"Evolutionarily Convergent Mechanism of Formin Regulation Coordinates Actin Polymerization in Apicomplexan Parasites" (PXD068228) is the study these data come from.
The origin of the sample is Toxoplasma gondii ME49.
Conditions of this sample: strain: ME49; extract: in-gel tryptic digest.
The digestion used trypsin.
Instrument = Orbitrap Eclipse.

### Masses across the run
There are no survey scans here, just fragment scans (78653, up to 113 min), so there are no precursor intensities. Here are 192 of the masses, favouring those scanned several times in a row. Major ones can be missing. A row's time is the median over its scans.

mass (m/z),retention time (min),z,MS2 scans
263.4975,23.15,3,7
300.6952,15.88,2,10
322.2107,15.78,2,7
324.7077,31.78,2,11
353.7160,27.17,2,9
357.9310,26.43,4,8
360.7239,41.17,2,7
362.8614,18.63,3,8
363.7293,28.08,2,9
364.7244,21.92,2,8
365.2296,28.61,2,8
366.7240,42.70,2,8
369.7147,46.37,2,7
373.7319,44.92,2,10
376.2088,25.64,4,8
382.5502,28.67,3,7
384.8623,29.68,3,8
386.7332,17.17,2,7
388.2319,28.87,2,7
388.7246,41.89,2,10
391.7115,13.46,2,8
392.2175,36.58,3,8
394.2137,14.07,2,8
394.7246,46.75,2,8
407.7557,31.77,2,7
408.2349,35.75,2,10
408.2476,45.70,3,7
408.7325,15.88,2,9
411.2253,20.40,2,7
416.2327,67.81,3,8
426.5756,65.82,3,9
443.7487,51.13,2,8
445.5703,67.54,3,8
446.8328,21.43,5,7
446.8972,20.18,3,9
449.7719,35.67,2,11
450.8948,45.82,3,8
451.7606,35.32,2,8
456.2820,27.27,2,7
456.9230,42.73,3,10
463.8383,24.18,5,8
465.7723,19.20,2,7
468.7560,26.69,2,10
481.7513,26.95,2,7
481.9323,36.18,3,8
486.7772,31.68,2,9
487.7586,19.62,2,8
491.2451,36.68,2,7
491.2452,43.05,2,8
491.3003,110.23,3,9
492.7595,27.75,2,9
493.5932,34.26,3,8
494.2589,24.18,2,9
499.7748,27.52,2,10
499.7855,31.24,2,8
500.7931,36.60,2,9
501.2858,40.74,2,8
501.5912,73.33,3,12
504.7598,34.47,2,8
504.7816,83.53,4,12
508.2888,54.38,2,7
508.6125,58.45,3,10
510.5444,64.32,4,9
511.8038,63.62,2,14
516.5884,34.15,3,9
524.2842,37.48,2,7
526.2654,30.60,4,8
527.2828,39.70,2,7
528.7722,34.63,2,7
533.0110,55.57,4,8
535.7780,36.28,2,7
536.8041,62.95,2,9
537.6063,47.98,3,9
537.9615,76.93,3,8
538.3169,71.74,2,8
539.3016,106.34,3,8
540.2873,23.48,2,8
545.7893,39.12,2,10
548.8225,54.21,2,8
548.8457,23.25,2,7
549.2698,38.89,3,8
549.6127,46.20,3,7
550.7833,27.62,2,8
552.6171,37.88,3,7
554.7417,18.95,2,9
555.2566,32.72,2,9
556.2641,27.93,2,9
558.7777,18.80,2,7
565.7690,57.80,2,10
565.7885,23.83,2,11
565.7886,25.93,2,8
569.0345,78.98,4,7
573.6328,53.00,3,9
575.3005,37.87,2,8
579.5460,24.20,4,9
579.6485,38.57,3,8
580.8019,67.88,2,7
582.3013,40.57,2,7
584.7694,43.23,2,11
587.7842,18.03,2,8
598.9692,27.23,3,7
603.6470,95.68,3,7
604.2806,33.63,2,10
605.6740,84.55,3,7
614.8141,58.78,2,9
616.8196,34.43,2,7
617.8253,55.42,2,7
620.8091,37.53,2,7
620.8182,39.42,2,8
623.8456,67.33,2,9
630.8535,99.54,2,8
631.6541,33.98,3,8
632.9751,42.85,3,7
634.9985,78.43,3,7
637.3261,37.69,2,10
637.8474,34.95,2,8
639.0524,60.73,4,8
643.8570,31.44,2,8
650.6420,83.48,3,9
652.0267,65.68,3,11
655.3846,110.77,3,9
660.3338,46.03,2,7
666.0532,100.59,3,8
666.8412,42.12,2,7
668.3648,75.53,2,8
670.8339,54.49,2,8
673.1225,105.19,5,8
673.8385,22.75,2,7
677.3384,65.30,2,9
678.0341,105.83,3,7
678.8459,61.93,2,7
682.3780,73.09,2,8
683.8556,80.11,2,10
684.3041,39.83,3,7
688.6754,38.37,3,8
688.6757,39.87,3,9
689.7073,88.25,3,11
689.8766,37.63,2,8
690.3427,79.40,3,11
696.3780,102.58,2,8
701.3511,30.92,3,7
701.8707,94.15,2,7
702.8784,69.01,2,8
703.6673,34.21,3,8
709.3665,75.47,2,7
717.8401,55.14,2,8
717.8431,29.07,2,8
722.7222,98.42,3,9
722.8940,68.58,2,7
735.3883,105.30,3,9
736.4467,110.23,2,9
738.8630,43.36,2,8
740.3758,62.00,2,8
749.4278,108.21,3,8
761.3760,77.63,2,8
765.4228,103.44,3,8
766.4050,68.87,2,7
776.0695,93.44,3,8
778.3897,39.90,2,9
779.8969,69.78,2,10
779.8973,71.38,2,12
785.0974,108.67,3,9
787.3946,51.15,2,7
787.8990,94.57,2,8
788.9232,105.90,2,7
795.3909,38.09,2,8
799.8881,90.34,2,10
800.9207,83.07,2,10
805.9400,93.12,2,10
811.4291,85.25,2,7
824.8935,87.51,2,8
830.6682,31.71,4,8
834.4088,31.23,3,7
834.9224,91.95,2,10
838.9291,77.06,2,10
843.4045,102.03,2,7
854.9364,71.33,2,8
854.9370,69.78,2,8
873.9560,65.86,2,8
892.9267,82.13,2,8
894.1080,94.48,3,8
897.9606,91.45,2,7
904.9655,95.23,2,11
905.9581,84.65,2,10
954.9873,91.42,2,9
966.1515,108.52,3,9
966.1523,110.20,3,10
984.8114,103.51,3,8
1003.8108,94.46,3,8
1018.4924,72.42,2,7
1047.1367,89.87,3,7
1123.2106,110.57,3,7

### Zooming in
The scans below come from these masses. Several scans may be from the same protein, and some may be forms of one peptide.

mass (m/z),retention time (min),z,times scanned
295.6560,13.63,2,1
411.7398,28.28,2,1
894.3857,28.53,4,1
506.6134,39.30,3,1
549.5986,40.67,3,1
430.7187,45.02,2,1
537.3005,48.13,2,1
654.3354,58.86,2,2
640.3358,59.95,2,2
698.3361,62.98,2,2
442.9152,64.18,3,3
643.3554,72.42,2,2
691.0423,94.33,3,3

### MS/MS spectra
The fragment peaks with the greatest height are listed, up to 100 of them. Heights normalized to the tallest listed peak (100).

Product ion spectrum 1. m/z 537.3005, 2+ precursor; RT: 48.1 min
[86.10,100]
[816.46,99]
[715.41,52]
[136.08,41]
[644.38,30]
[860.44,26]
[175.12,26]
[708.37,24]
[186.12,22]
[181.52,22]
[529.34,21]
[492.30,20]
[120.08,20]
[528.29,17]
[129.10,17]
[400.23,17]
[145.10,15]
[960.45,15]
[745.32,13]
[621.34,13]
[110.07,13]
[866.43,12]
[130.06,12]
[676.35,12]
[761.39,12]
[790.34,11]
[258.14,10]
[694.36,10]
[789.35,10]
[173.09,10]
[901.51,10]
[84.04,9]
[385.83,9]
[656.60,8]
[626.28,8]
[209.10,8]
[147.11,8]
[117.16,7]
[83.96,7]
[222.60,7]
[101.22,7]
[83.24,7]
Top candidate: SGITADQIIR (0.99)
Protein: General transcription factor IIH subunit 4 (GTF2H4, S8G4F6)
Peak identities: {"84.04": "immonium Q-NH3", "86.10": "immonium L/I", "145.10": "internal TA-CO", "173.09": "internal TA", "175.12": "y_1", "258.14": "b_3", "528.29": "precursor-H2O^2", "529.34": "y_4", "644.38": "y_5", "715.41": "y_6", "816.46": "y_7"}
Likely also present: VPASSTTTSASEGIFR (3+, m/z 537.61): y_4 492.30, y_5 621.34, y_6 708.37, y_8 866.43

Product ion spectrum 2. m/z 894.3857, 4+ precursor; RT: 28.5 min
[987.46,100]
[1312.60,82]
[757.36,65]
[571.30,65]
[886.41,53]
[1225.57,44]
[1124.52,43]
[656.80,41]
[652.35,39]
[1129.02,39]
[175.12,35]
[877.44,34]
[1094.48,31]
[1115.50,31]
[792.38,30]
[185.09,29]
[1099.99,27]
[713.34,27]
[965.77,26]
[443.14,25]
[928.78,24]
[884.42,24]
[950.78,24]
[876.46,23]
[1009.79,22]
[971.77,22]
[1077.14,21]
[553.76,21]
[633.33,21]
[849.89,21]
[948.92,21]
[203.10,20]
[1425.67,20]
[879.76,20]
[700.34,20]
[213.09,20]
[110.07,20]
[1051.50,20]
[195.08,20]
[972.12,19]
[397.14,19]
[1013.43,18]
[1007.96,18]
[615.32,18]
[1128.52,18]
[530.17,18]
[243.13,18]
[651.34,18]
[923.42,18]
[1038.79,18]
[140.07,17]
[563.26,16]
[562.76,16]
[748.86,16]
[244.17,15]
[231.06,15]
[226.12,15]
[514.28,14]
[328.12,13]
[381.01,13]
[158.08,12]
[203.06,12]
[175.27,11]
Top candidate: ETDDSNEM[+15.9949]RPQGPSTQSDSALSTHTEGEGPQNR (0.99)
Protein: GDT1 family protein (TGRH88_007560, A0A7J6KEK0)
Peak identities: {"110.07": "immonium H", "175.12": "y_1", "185.09": "internal PS", "203.10": "a_2", "213.09": "b_2-H2O", "226.12": "internal PQ", "231.06": "internal DD", "328.12": "b_3-H2O", "443.14": "b_4-H2O", "514.28": "y_4", "530.17": "b_5-H2O", "553.76": "y_10-H2O^2", "562.76": "y_10^2", "563.26": "y_10^2 M+1", "571.30": "y_5", "656.80": "y_12^2", "700.34": "y_6", "713.34": "y_13^2", "748.86": "y_14^2", "757.36": "y_7", "792.38": "y_15^2", "849.89": "y_16^2", "879.76": "y_25^3", "884.42": "y_17-H2O^2", "886.41": "y_8", "928.78": "y_26^3", "948.92": "y_18-NH3^2", "971.77": "y_27^3", "987.46": "y_9", "1007.96": "y_19^2", "1009.79": "y_28^3", "1038.79": "y_29^3", "1051.50": "y_20^2", "1077.14": "y_30^3", "1099.99": "y_21^2", "1115.50": "y_31^3", "1124.52": "y_10", "1128.52": "y_22^2", "1129.02": "y_22^2 M+1", "1225.57": "y_11", "1312.60": "y_12", "1425.67": "y_13"}

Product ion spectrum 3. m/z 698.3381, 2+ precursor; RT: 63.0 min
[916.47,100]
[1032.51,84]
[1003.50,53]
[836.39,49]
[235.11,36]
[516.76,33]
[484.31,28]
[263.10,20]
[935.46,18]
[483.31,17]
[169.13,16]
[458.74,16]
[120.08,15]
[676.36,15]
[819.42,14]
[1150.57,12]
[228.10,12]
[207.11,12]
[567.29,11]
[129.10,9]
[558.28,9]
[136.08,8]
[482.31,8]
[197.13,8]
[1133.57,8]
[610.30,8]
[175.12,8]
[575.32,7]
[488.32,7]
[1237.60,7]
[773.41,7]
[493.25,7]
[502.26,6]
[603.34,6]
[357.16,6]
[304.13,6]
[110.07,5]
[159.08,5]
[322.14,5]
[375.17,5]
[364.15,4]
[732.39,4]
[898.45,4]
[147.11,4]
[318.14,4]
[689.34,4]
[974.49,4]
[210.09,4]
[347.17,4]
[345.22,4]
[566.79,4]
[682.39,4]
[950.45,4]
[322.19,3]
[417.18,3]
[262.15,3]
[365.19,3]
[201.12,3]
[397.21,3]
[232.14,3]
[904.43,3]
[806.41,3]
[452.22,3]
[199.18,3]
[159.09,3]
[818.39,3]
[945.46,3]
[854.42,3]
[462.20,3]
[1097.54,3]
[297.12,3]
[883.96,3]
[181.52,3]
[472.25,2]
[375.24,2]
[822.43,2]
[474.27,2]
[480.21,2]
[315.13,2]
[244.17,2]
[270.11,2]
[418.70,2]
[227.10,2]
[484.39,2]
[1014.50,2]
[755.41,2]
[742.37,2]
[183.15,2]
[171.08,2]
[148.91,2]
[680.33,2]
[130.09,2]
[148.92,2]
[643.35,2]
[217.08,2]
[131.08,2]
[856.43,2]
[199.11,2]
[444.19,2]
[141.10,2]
Top candidate: ASSFSPSEDLLSR (0.90)
Protein: Transmembrane protein (TGME49_290678, S8G8H3)
Peak identities: {"120.08": "immonium F", "131.08": "a_2", "159.08": "b_2", "175.12": "y_1", "228.10": "b_3-H2O", "262.15": "y_2", "304.13": "internal SSF-H2O", "322.14": "internal SSF", "375.17": "b_4-H2O", "375.24": "y_3", "452.22": "a_5", "458.74": "y_8^2", "462.20": "b_5-H2O", "480.21": "b_5", "488.32": "y_4", "493.25": "y_9-H2O^2", "502.26": "y_9^2", "566.79": "y_10-H2O^2", "603.34": "y_5", "610.30": "y_11-H2O^2", "689.34": "precursor-H2O^2", "732.39": "y_6", "819.42": "y_7", "916.47": "y_8", "1003.50": "y_9", "1150.57": "y_10", "1237.60": "y_11"}

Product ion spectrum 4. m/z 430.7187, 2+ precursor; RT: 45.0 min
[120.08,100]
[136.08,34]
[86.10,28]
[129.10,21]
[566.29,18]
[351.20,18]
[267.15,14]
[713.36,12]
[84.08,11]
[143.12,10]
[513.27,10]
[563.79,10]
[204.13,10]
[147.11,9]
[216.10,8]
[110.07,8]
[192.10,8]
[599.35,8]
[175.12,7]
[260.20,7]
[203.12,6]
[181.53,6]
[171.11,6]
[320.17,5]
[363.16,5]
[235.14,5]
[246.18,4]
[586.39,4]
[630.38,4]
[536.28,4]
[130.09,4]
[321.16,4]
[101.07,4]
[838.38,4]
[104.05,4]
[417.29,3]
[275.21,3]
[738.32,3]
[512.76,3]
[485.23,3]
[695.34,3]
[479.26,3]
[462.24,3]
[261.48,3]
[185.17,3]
Top candidate: FFSQFGK (0.99)
Protein: RNA recognition motif-containing protein (TGME49_215400, S8EZB3)
Peak identities: {"84.08": "immonium K-NH3", "101.07": "immonium Q", "120.08": "immonium F", "129.10": "y_1-H2O", "130.09": "y_1-NH3", "147.11": "y_1", "204.13": "y_2", "216.10": "internal SQ", "267.15": "a_2", "351.20": "y_3", "363.16": "internal FSQ", "462.24": "y_4-NH3", "479.26": "y_4", "566.29": "y_5", "713.36": "y_6"}

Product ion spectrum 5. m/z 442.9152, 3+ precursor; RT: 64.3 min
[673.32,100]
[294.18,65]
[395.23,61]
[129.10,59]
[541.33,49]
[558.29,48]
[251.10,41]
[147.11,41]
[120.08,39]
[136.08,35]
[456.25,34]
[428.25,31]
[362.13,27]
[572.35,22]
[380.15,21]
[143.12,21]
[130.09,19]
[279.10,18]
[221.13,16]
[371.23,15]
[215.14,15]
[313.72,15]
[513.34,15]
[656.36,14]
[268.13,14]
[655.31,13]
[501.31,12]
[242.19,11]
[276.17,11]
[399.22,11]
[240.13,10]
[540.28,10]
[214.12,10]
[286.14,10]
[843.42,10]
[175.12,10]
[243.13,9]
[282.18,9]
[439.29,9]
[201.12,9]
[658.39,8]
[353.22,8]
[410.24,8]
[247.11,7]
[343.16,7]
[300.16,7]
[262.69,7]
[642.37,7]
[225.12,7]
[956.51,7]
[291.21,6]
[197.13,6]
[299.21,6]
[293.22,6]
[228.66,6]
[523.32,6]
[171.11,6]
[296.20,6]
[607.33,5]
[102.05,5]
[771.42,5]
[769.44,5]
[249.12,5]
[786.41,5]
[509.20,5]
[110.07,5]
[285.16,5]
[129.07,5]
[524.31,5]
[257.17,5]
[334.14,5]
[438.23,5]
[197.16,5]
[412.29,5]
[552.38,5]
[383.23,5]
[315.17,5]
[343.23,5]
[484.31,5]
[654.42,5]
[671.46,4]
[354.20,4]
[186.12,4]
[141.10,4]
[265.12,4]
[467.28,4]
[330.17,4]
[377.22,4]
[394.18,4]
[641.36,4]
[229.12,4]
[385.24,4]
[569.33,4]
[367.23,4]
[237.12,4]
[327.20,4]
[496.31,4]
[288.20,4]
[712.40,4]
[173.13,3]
Top candidate: LKELGIDYTFK (0.99)
Protein: RNA recognition motif-containing protein (TGME49_215400, S8EZB3)
Peak identities: {"102.05": "immonium E", "120.08": "immonium F", "129.10": "y_1-H2O", "130.09": "y_1-NH3", "136.08": "immonium Y", "143.12": "internal LG-CO", "147.11": "y_1", "171.11": "internal LG", "201.12": "internal ID-CO", "215.14": "internal EL-CO", "221.13": "internal TF-CO", "225.12": "internal EL-H2O", "229.12": "internal ID", "237.12": "internal YT-CO", "242.19": "b_2", "243.13": "internal EL", "247.11": "internal YT-H2O", "249.12": "internal TF", "251.10": "internal DY-CO", "265.12": "internal YT", "276.17": "y_2-H2O", "279.10": "internal DY", "286.14": "internal GID", "294.18": "y_2", "300.16": "internal ELG", "343.23": "a_3", "353.22": "b_3-H2O", "354.20": "b_3-NH3", "362.13": "internal DYT-H2O", "371.23": "b_3", "377.22": "y_3-H2O", "380.15": "internal DYT", "395.23": "y_3", "399.22": "internal LGID", "428.25": "internal KELG", "467.28": "b_4-NH3", "513.34": "a_5", "523.32": "b_5-H2O", "524.31": "b_5-NH3", "540.28": "y_4-H2O", "541.33": "b_5", "558.29": "y_4", "607.33": "y_10^2", "654.42": "b_6", "655.31": "y_5-H2O", "673.32": "y_5", "769.44": "b_7", "786.41": "y_6", "843.42": "y_7", "956.51": "y_8"}

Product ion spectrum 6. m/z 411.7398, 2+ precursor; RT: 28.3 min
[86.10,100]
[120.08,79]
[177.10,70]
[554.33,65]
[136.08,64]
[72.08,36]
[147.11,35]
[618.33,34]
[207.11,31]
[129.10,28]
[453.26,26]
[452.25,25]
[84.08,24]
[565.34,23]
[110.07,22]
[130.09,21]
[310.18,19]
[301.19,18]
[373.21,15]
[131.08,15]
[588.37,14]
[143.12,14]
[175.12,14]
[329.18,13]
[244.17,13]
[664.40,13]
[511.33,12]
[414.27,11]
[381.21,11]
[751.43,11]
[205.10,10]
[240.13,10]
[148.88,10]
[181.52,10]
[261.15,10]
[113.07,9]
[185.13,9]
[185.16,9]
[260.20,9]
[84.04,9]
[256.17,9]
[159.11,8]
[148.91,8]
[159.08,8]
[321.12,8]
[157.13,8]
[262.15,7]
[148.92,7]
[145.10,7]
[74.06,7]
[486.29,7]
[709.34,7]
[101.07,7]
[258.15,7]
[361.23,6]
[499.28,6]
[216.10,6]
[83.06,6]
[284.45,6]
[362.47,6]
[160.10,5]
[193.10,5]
Top candidate: ASVLAAYK (0.99)
Protein: General transcription factor IIH subunit 4 (GTF2H4, S8G4F6)
Peak identities: {"72.08": "immonium V", "84.08": "immonium K-NH3", "86.10": "immonium L/I", "129.10": "y_1-H2O", "130.09": "y_1-NH3", "131.08": "a_2", "136.08": "immonium Y", "147.11": "y_1", "159.08": "b_2", "240.13": "b_3-H2O", "256.17": "internal LAA", "258.15": "b_3", "310.18": "y_2", "381.21": "y_3", "452.25": "y_4", "565.34": "y_5", "664.40": "y_6", "751.43": "y_7"}

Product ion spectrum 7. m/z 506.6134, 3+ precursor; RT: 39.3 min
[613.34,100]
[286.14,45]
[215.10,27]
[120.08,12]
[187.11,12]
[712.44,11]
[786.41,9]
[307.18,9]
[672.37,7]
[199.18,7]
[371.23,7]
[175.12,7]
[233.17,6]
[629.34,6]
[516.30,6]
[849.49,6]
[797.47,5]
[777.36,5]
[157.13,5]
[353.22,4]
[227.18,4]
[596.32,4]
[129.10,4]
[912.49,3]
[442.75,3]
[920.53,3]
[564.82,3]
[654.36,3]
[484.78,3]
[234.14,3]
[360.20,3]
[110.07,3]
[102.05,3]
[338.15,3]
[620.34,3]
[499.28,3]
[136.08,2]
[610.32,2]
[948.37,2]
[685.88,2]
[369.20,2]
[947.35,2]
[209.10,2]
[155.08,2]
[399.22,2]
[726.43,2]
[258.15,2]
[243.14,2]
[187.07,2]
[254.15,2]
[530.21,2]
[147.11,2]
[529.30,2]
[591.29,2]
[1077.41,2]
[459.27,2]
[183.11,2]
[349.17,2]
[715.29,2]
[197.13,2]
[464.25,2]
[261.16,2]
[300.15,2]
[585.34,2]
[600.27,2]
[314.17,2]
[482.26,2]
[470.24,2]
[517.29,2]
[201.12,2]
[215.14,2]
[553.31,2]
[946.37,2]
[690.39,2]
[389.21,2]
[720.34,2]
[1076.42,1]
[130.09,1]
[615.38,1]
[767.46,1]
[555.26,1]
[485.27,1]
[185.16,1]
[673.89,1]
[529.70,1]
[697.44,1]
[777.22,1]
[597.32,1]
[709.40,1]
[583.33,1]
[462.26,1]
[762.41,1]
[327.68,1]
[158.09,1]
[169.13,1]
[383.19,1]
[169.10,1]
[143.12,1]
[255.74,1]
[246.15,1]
Top candidate: FLEAHAHPVVLER (0.99)
Protein: General transcription factor IIH subunit 4 (GTF2H4, S8G4F6)
Peak identities: {"102.05": "immonium E", "110.07": "immonium H", "120.08": "immonium F", "158.09": "y_1-NH3", "175.12": "y_1", "233.17": "a_2", "261.16": "b_2", "499.28": "y_4-NH3", "529.30": "y_9^2", "564.82": "y_10^2", "615.38": "y_5", "620.34": "y_11-H2O^2", "629.34": "y_11^2", "672.37": "b_12^2", "685.88": "y_12^2", "712.44": "y_6", "849.49": "y_7", "920.53": "y_8"}

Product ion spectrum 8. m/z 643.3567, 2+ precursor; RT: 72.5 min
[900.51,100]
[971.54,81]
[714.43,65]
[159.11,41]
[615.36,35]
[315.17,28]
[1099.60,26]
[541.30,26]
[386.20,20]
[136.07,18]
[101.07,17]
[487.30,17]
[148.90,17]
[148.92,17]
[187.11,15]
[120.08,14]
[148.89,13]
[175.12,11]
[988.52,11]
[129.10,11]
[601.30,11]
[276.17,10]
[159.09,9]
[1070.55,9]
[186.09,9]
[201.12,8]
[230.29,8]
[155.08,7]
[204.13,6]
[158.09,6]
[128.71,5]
Top candidate: SVQAWVQAQLR (0.99)
Protein: RNA recognition motif-containing protein (TGME49_215400, S8EZB3)
Peak identities: {"101.07": "immonium Q", "158.09": "y_1-NH3", "159.09": "immonium W", "159.11": "a_2", "175.12": "y_1", "187.11": "b_2", "315.17": "b_3", "386.20": "b_4", "487.30": "y_4", "615.36": "y_5", "714.43": "y_6", "900.51": "y_7", "971.54": "y_8", "1099.60": "y_9"}

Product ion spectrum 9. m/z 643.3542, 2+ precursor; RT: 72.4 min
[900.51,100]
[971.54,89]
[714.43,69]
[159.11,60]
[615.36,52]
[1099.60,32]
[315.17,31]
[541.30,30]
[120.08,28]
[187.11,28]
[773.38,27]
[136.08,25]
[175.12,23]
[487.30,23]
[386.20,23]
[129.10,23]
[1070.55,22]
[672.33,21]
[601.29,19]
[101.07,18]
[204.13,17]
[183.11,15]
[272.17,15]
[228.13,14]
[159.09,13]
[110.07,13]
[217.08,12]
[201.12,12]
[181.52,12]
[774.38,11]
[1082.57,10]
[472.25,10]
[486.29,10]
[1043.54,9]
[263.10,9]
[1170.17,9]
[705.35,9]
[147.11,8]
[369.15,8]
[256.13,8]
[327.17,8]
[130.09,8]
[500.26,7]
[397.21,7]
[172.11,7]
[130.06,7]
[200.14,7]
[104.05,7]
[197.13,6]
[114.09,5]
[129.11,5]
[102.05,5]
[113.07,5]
Same precursor as scan 8 and at about the same time. The peaks in common include scan 8's b_4, y_1, y_4, y_5, y_6, y_7, y_8 and y_9.
Top candidate: SVQAWVQAQLR (0.99)
Protein: RNA recognition motif-containing protein (TGME49_215400, S8EZB3)
Peak identities: {"101.07": "immonium Q", "159.09": "immonium W", "159.11": "a_2", "175.12": "y_1", "187.11": "b_2", "200.14": "internal VQ-CO", "228.13": "internal VQ", "315.17": "b_3", "386.20": "b_4", "487.30": "y_4", "615.36": "y_5", "714.43": "y_6", "900.51": "y_7", "971.54": "y_8", "1082.57": "y_9-NH3", "1099.60": "y_9"}

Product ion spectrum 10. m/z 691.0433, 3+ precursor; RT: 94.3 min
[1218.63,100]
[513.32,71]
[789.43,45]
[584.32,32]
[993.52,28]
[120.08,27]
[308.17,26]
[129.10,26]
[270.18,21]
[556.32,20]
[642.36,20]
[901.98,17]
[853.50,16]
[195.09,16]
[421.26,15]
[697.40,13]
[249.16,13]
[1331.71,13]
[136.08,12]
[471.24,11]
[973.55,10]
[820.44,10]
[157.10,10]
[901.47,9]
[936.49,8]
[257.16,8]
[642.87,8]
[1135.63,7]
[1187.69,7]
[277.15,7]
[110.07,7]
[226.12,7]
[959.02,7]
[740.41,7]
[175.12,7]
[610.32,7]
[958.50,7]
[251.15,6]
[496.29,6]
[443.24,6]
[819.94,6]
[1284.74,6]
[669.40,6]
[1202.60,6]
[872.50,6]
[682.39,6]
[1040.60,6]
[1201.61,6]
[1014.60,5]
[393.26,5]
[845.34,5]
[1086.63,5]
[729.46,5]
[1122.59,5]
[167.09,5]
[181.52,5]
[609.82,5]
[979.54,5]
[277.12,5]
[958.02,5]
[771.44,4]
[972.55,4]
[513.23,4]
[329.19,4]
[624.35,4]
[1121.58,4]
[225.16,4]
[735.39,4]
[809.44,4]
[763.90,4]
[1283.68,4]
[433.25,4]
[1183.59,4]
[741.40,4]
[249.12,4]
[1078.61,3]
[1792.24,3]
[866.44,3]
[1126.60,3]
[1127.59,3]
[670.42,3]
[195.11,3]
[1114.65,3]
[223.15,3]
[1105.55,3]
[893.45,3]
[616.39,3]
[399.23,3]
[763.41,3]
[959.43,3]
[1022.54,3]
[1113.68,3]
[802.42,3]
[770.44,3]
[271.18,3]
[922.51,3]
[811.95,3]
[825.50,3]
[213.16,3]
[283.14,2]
Top candidate: GVIYLGHLPQGFFEPQLR (0.99)
Protein: RNA recognition motif-containing protein (TGME49_215400, S8EZB3)
Peak identities: {"110.07": "immonium H", "120.08": "immonium F", "129.10": "a_2", "136.08": "immonium Y", "157.10": "b_2", "167.09": "internal GH-CO", "175.12": "y_1", "195.09": "internal GH", "213.16": "internal VI", "223.15": "internal HL-CO", "226.12": "internal PQ", "249.12": "internal FE-CO", "249.16": "internal IY-CO", "251.15": "internal HL", "257.16": "y_4^2", "270.18": "b_3", "271.18": "y_2-NH3", "277.12": "internal FE", "277.15": "internal IY", "283.14": "internal PQG", "308.17": "internal LGH", "421.26": "internal LGHL", "433.25": "b_4", "471.24": "internal YLGH", "496.29": "y_4-NH3", "513.32": "y_4", "609.82": "y_10^2", "610.32": "y_10^2 M+1", "624.35": "y_5-H2O", "642.36": "y_5", "740.41": "b_7", "763.41": "y_13^2", "789.43": "y_6", "819.94": "y_14^2", "820.44": "y_14^2 M+1", "825.50": "a_8", "853.50": "b_8", "901.47": "y_15^2", "901.98": "y_15^2 M+1", "936.49": "y_7", "958.02": "y_16^2", "993.52": "y_8", "1078.61": "b_10", "1121.58": "y_9", "1122.59": "y_9 M+1", "1135.63": "b_11", "1201.61": "y_10-NH3", "1218.63": "y_10", "1331.71": "y_11"}

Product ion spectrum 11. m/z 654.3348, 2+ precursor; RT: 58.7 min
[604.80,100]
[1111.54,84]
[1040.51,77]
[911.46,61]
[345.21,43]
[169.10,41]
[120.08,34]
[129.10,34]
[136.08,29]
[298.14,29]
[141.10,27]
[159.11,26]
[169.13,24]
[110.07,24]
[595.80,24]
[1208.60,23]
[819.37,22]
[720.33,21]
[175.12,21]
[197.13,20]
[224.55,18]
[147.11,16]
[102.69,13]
Top candidate: VPAEGSFQFPTK (0.99)
Protein: General transcription factor IIH subunit 4 (GTF2H4, S8G4F6)
Peak identities: {"120.08": "immonium F", "129.10": "y_1-H2O", "141.10": "internal PA-CO", "147.11": "y_1", "169.10": "internal PA", "169.13": "a_2", "197.13": "b_2", "298.14": "internal PAE", "345.21": "y_3", "595.80": "y_11-H2O^2", "604.80": "y_11^2", "911.46": "y_8", "1040.51": "y_9", "1111.54": "y_10", "1208.60": "y_11"}

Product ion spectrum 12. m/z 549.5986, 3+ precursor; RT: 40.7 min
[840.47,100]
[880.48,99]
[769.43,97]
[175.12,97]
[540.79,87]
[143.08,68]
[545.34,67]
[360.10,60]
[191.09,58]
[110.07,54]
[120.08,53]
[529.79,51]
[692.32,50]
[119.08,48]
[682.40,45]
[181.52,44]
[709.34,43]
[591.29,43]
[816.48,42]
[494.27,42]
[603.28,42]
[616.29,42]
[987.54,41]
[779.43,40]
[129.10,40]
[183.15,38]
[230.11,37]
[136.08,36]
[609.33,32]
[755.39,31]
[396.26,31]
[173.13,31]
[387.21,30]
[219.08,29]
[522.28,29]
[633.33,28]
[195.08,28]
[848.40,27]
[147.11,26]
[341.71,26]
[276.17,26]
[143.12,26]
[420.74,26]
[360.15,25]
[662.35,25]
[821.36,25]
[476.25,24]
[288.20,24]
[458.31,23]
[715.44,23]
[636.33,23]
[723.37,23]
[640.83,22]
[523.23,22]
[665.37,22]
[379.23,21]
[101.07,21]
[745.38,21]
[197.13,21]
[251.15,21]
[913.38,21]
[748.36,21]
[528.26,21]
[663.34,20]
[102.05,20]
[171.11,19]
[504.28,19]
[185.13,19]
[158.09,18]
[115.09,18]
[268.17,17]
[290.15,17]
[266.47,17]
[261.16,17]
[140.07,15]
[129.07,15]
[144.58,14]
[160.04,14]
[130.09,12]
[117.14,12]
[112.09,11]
Top candidate: TQDEDAFASHSAVLR (0.99)
Protein: Transmembrane protein (TGME49_290678, S8G8H3)
Peak identities: {"101.07": "immonium Q", "102.05": "immonium E", "110.07": "immonium H", "112.09": "immonium R-NH3", "120.08": "immonium F", "158.09": "y_1-NH3", "175.12": "y_1", "230.11": "b_2", "288.20": "y_2", "290.15": "internal AFA", "341.71": "y_6^2", "360.10": "internal DED", "420.74": "y_8^2", "458.31": "y_4", "494.27": "y_9^2", "529.79": "y_10^2", "545.34": "y_5", "665.37": "y_6-NH3", "682.40": "y_6", "709.34": "y_13^2", "769.43": "y_7", "840.47": "y_8", "987.54": "y_9"}

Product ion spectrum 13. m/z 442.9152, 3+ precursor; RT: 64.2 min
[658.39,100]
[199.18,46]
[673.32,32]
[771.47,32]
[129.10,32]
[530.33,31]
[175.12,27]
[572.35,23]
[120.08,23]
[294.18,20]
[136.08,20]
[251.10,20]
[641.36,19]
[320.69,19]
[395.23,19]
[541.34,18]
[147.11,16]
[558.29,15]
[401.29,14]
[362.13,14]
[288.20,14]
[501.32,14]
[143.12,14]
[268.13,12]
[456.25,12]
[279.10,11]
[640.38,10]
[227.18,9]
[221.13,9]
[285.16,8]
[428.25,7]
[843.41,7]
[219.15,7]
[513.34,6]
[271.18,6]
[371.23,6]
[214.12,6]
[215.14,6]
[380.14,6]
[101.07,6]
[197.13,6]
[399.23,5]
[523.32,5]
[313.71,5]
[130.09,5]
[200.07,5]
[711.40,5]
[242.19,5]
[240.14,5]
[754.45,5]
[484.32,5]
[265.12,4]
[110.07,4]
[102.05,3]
The same precursor as scan 5 and at about the same time. Shared peaks include scan 5's b_3, b_5, y_1, y_2, y_3, y_4, y_5 and y_7.
Top candidate: LKELGIDYTFK (0.99)
Protein: RNA recognition motif-containing protein (TGME49_215400, S8EZB3)
Peak identities: {"102.05": "immonium E", "120.08": "immonium F", "129.10": "y_1-H2O", "130.09": "y_1-NH3", "136.08": "immonium Y", "147.11": "y_1", "242.19": "b_2", "294.18": "y_2", "362.13": "internal DYT-H2O", "371.23": "b_3", "380.14": "internal DYT", "395.23": "y_3", "399.23": "internal LGID", "428.25": "internal KELG", "484.32": "b_4", "513.34": "a_5", "523.32": "b_5-H2O", "541.34": "b_5", "558.29": "y_4", "673.32": "y_5", "843.41": "y_7"}

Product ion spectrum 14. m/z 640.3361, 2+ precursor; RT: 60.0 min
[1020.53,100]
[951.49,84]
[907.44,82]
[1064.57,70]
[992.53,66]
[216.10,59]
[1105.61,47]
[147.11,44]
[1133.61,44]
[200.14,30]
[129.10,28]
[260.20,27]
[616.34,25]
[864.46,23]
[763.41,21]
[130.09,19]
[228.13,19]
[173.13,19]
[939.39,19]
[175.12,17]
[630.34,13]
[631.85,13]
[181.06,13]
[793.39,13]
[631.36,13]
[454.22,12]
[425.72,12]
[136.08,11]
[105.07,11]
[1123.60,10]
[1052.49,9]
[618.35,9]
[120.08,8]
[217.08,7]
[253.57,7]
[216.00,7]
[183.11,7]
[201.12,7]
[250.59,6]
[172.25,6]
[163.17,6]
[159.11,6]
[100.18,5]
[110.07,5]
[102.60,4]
Top candidate: SQISTFALAADR (0.99)
Protein: GDT1 family protein (TGRH88_007560, A0A7J6KEK0)
Peak identities: {"120.08": "immonium F", "175.12": "y_1", "216.10": "b_2", "616.34": "y_6", "763.41": "y_7", "864.46": "y_8", "951.49": "y_9", "1064.57": "y_10"}

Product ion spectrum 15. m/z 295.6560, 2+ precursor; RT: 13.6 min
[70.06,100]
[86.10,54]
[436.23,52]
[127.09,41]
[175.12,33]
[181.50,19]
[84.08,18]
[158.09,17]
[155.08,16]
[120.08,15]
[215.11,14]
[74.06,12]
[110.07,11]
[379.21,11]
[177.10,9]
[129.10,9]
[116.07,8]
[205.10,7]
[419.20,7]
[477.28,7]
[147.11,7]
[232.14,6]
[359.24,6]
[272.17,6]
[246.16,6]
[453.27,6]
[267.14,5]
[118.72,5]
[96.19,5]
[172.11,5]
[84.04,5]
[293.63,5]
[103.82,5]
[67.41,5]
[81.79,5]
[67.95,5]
Top candidate: unidentified

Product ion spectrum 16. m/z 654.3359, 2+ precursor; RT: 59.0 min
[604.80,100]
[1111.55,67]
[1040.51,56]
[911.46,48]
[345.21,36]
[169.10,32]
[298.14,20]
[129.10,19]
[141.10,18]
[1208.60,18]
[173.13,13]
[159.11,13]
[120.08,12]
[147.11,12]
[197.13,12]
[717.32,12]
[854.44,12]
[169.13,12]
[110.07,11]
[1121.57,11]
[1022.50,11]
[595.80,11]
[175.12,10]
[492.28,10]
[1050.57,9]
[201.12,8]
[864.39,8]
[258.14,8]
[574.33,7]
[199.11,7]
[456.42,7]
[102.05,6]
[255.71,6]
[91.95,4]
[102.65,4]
The same precursor as scan 11 and at about the same time. Recurring here: scan 11's b_2, y_1, y_3, y_8, y_9, y_10, y_11 and y_11^2.
Top candidate: VPAEGSFQFPTK (0.99)
Protein: General transcription factor IIH subunit 4 (GTF2H4, S8G4F6)
Peak identities: {"102.05": "immonium E", "120.08": "immonium F", "129.10": "y_1-H2O", "141.10": "internal PA-CO", "147.11": "y_1", "169.10": "internal PA", "169.13": "a_2", "197.13": "b_2", "199.11": "internal PT", "298.14": "internal PAE", "345.21": "y_3", "492.28": "y_4", "595.80": "y_11-H2O^2", "604.80": "y_11^2", "854.44": "y_7", "911.46": "y_8", "1022.50": "y_9-H2O", "1040.51": "y_9", "1111.55": "y_10", "1208.60": "y_11"}

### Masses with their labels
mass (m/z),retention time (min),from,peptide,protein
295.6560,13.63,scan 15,no label,-
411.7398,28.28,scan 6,ASVLAAYK,GTF2H4
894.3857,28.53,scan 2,ETDDSNEM[+15.9949]RPQGPSTQSDSALSTHTEGEGPQNR,GDT1 family protein (A0A7J6KEK0)
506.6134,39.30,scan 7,FLEAHAHPVVLER,GTF2H4
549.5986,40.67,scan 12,TQDEDAFASHSAVLR,Transmembrane protein (S8G8H3)
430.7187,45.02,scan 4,FFSQFGK,RNA recognition motif-containing protein (S8EZB3)
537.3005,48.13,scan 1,SGITADQIIR,GTF2H4
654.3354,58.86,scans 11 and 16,VPAEGSFQFPTK,GTF2H4
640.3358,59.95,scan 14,SQISTFALAADR,GDT1 family protein (A0A7J6KEK0)
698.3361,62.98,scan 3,ASSFSPSEDLLSR,Transmembrane protein (S8G8H3)
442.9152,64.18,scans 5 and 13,LKELGIDYTFK,RNA recognition motif-containing protein (S8EZB3)
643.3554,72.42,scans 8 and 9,SVQAWVQAQLR,RNA recognition motif-containing protein (S8EZB3)
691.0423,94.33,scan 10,GVIYLGHLPQGFFEPQLR,RNA recognition motif-containing protein (S8EZB3)

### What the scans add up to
- Scans 1, 6, 7, 11 and 16: 4 peptides of General transcription factor IIH subunit 4 (GTF2H4, S8G4F6). These scans cover residues 245-256 and 721-751 of its 865 residues.
- Scans 2 and 14: 2 peptides of GDT1 family protein (TGRH88_007560, A0A7J6KEK0). These scans cover residues 169-201 and 276-287 of its 343 residues.
- Scans 3 and 12: 2 peptides of Transmembrane protein (TGME49_290678, S8G8H3). These scans cover residues 206-220 and 1338-1350 of its 2592 residues.
- Scans 4, 5, 8, 9, 10 and 13: 4 peptides of RNA recognition motif-containing protein (TGME49_215400, S8EZB3). These scans cover residues 135-152, 154-160, 268-278 and 299-309 of its 371 residues.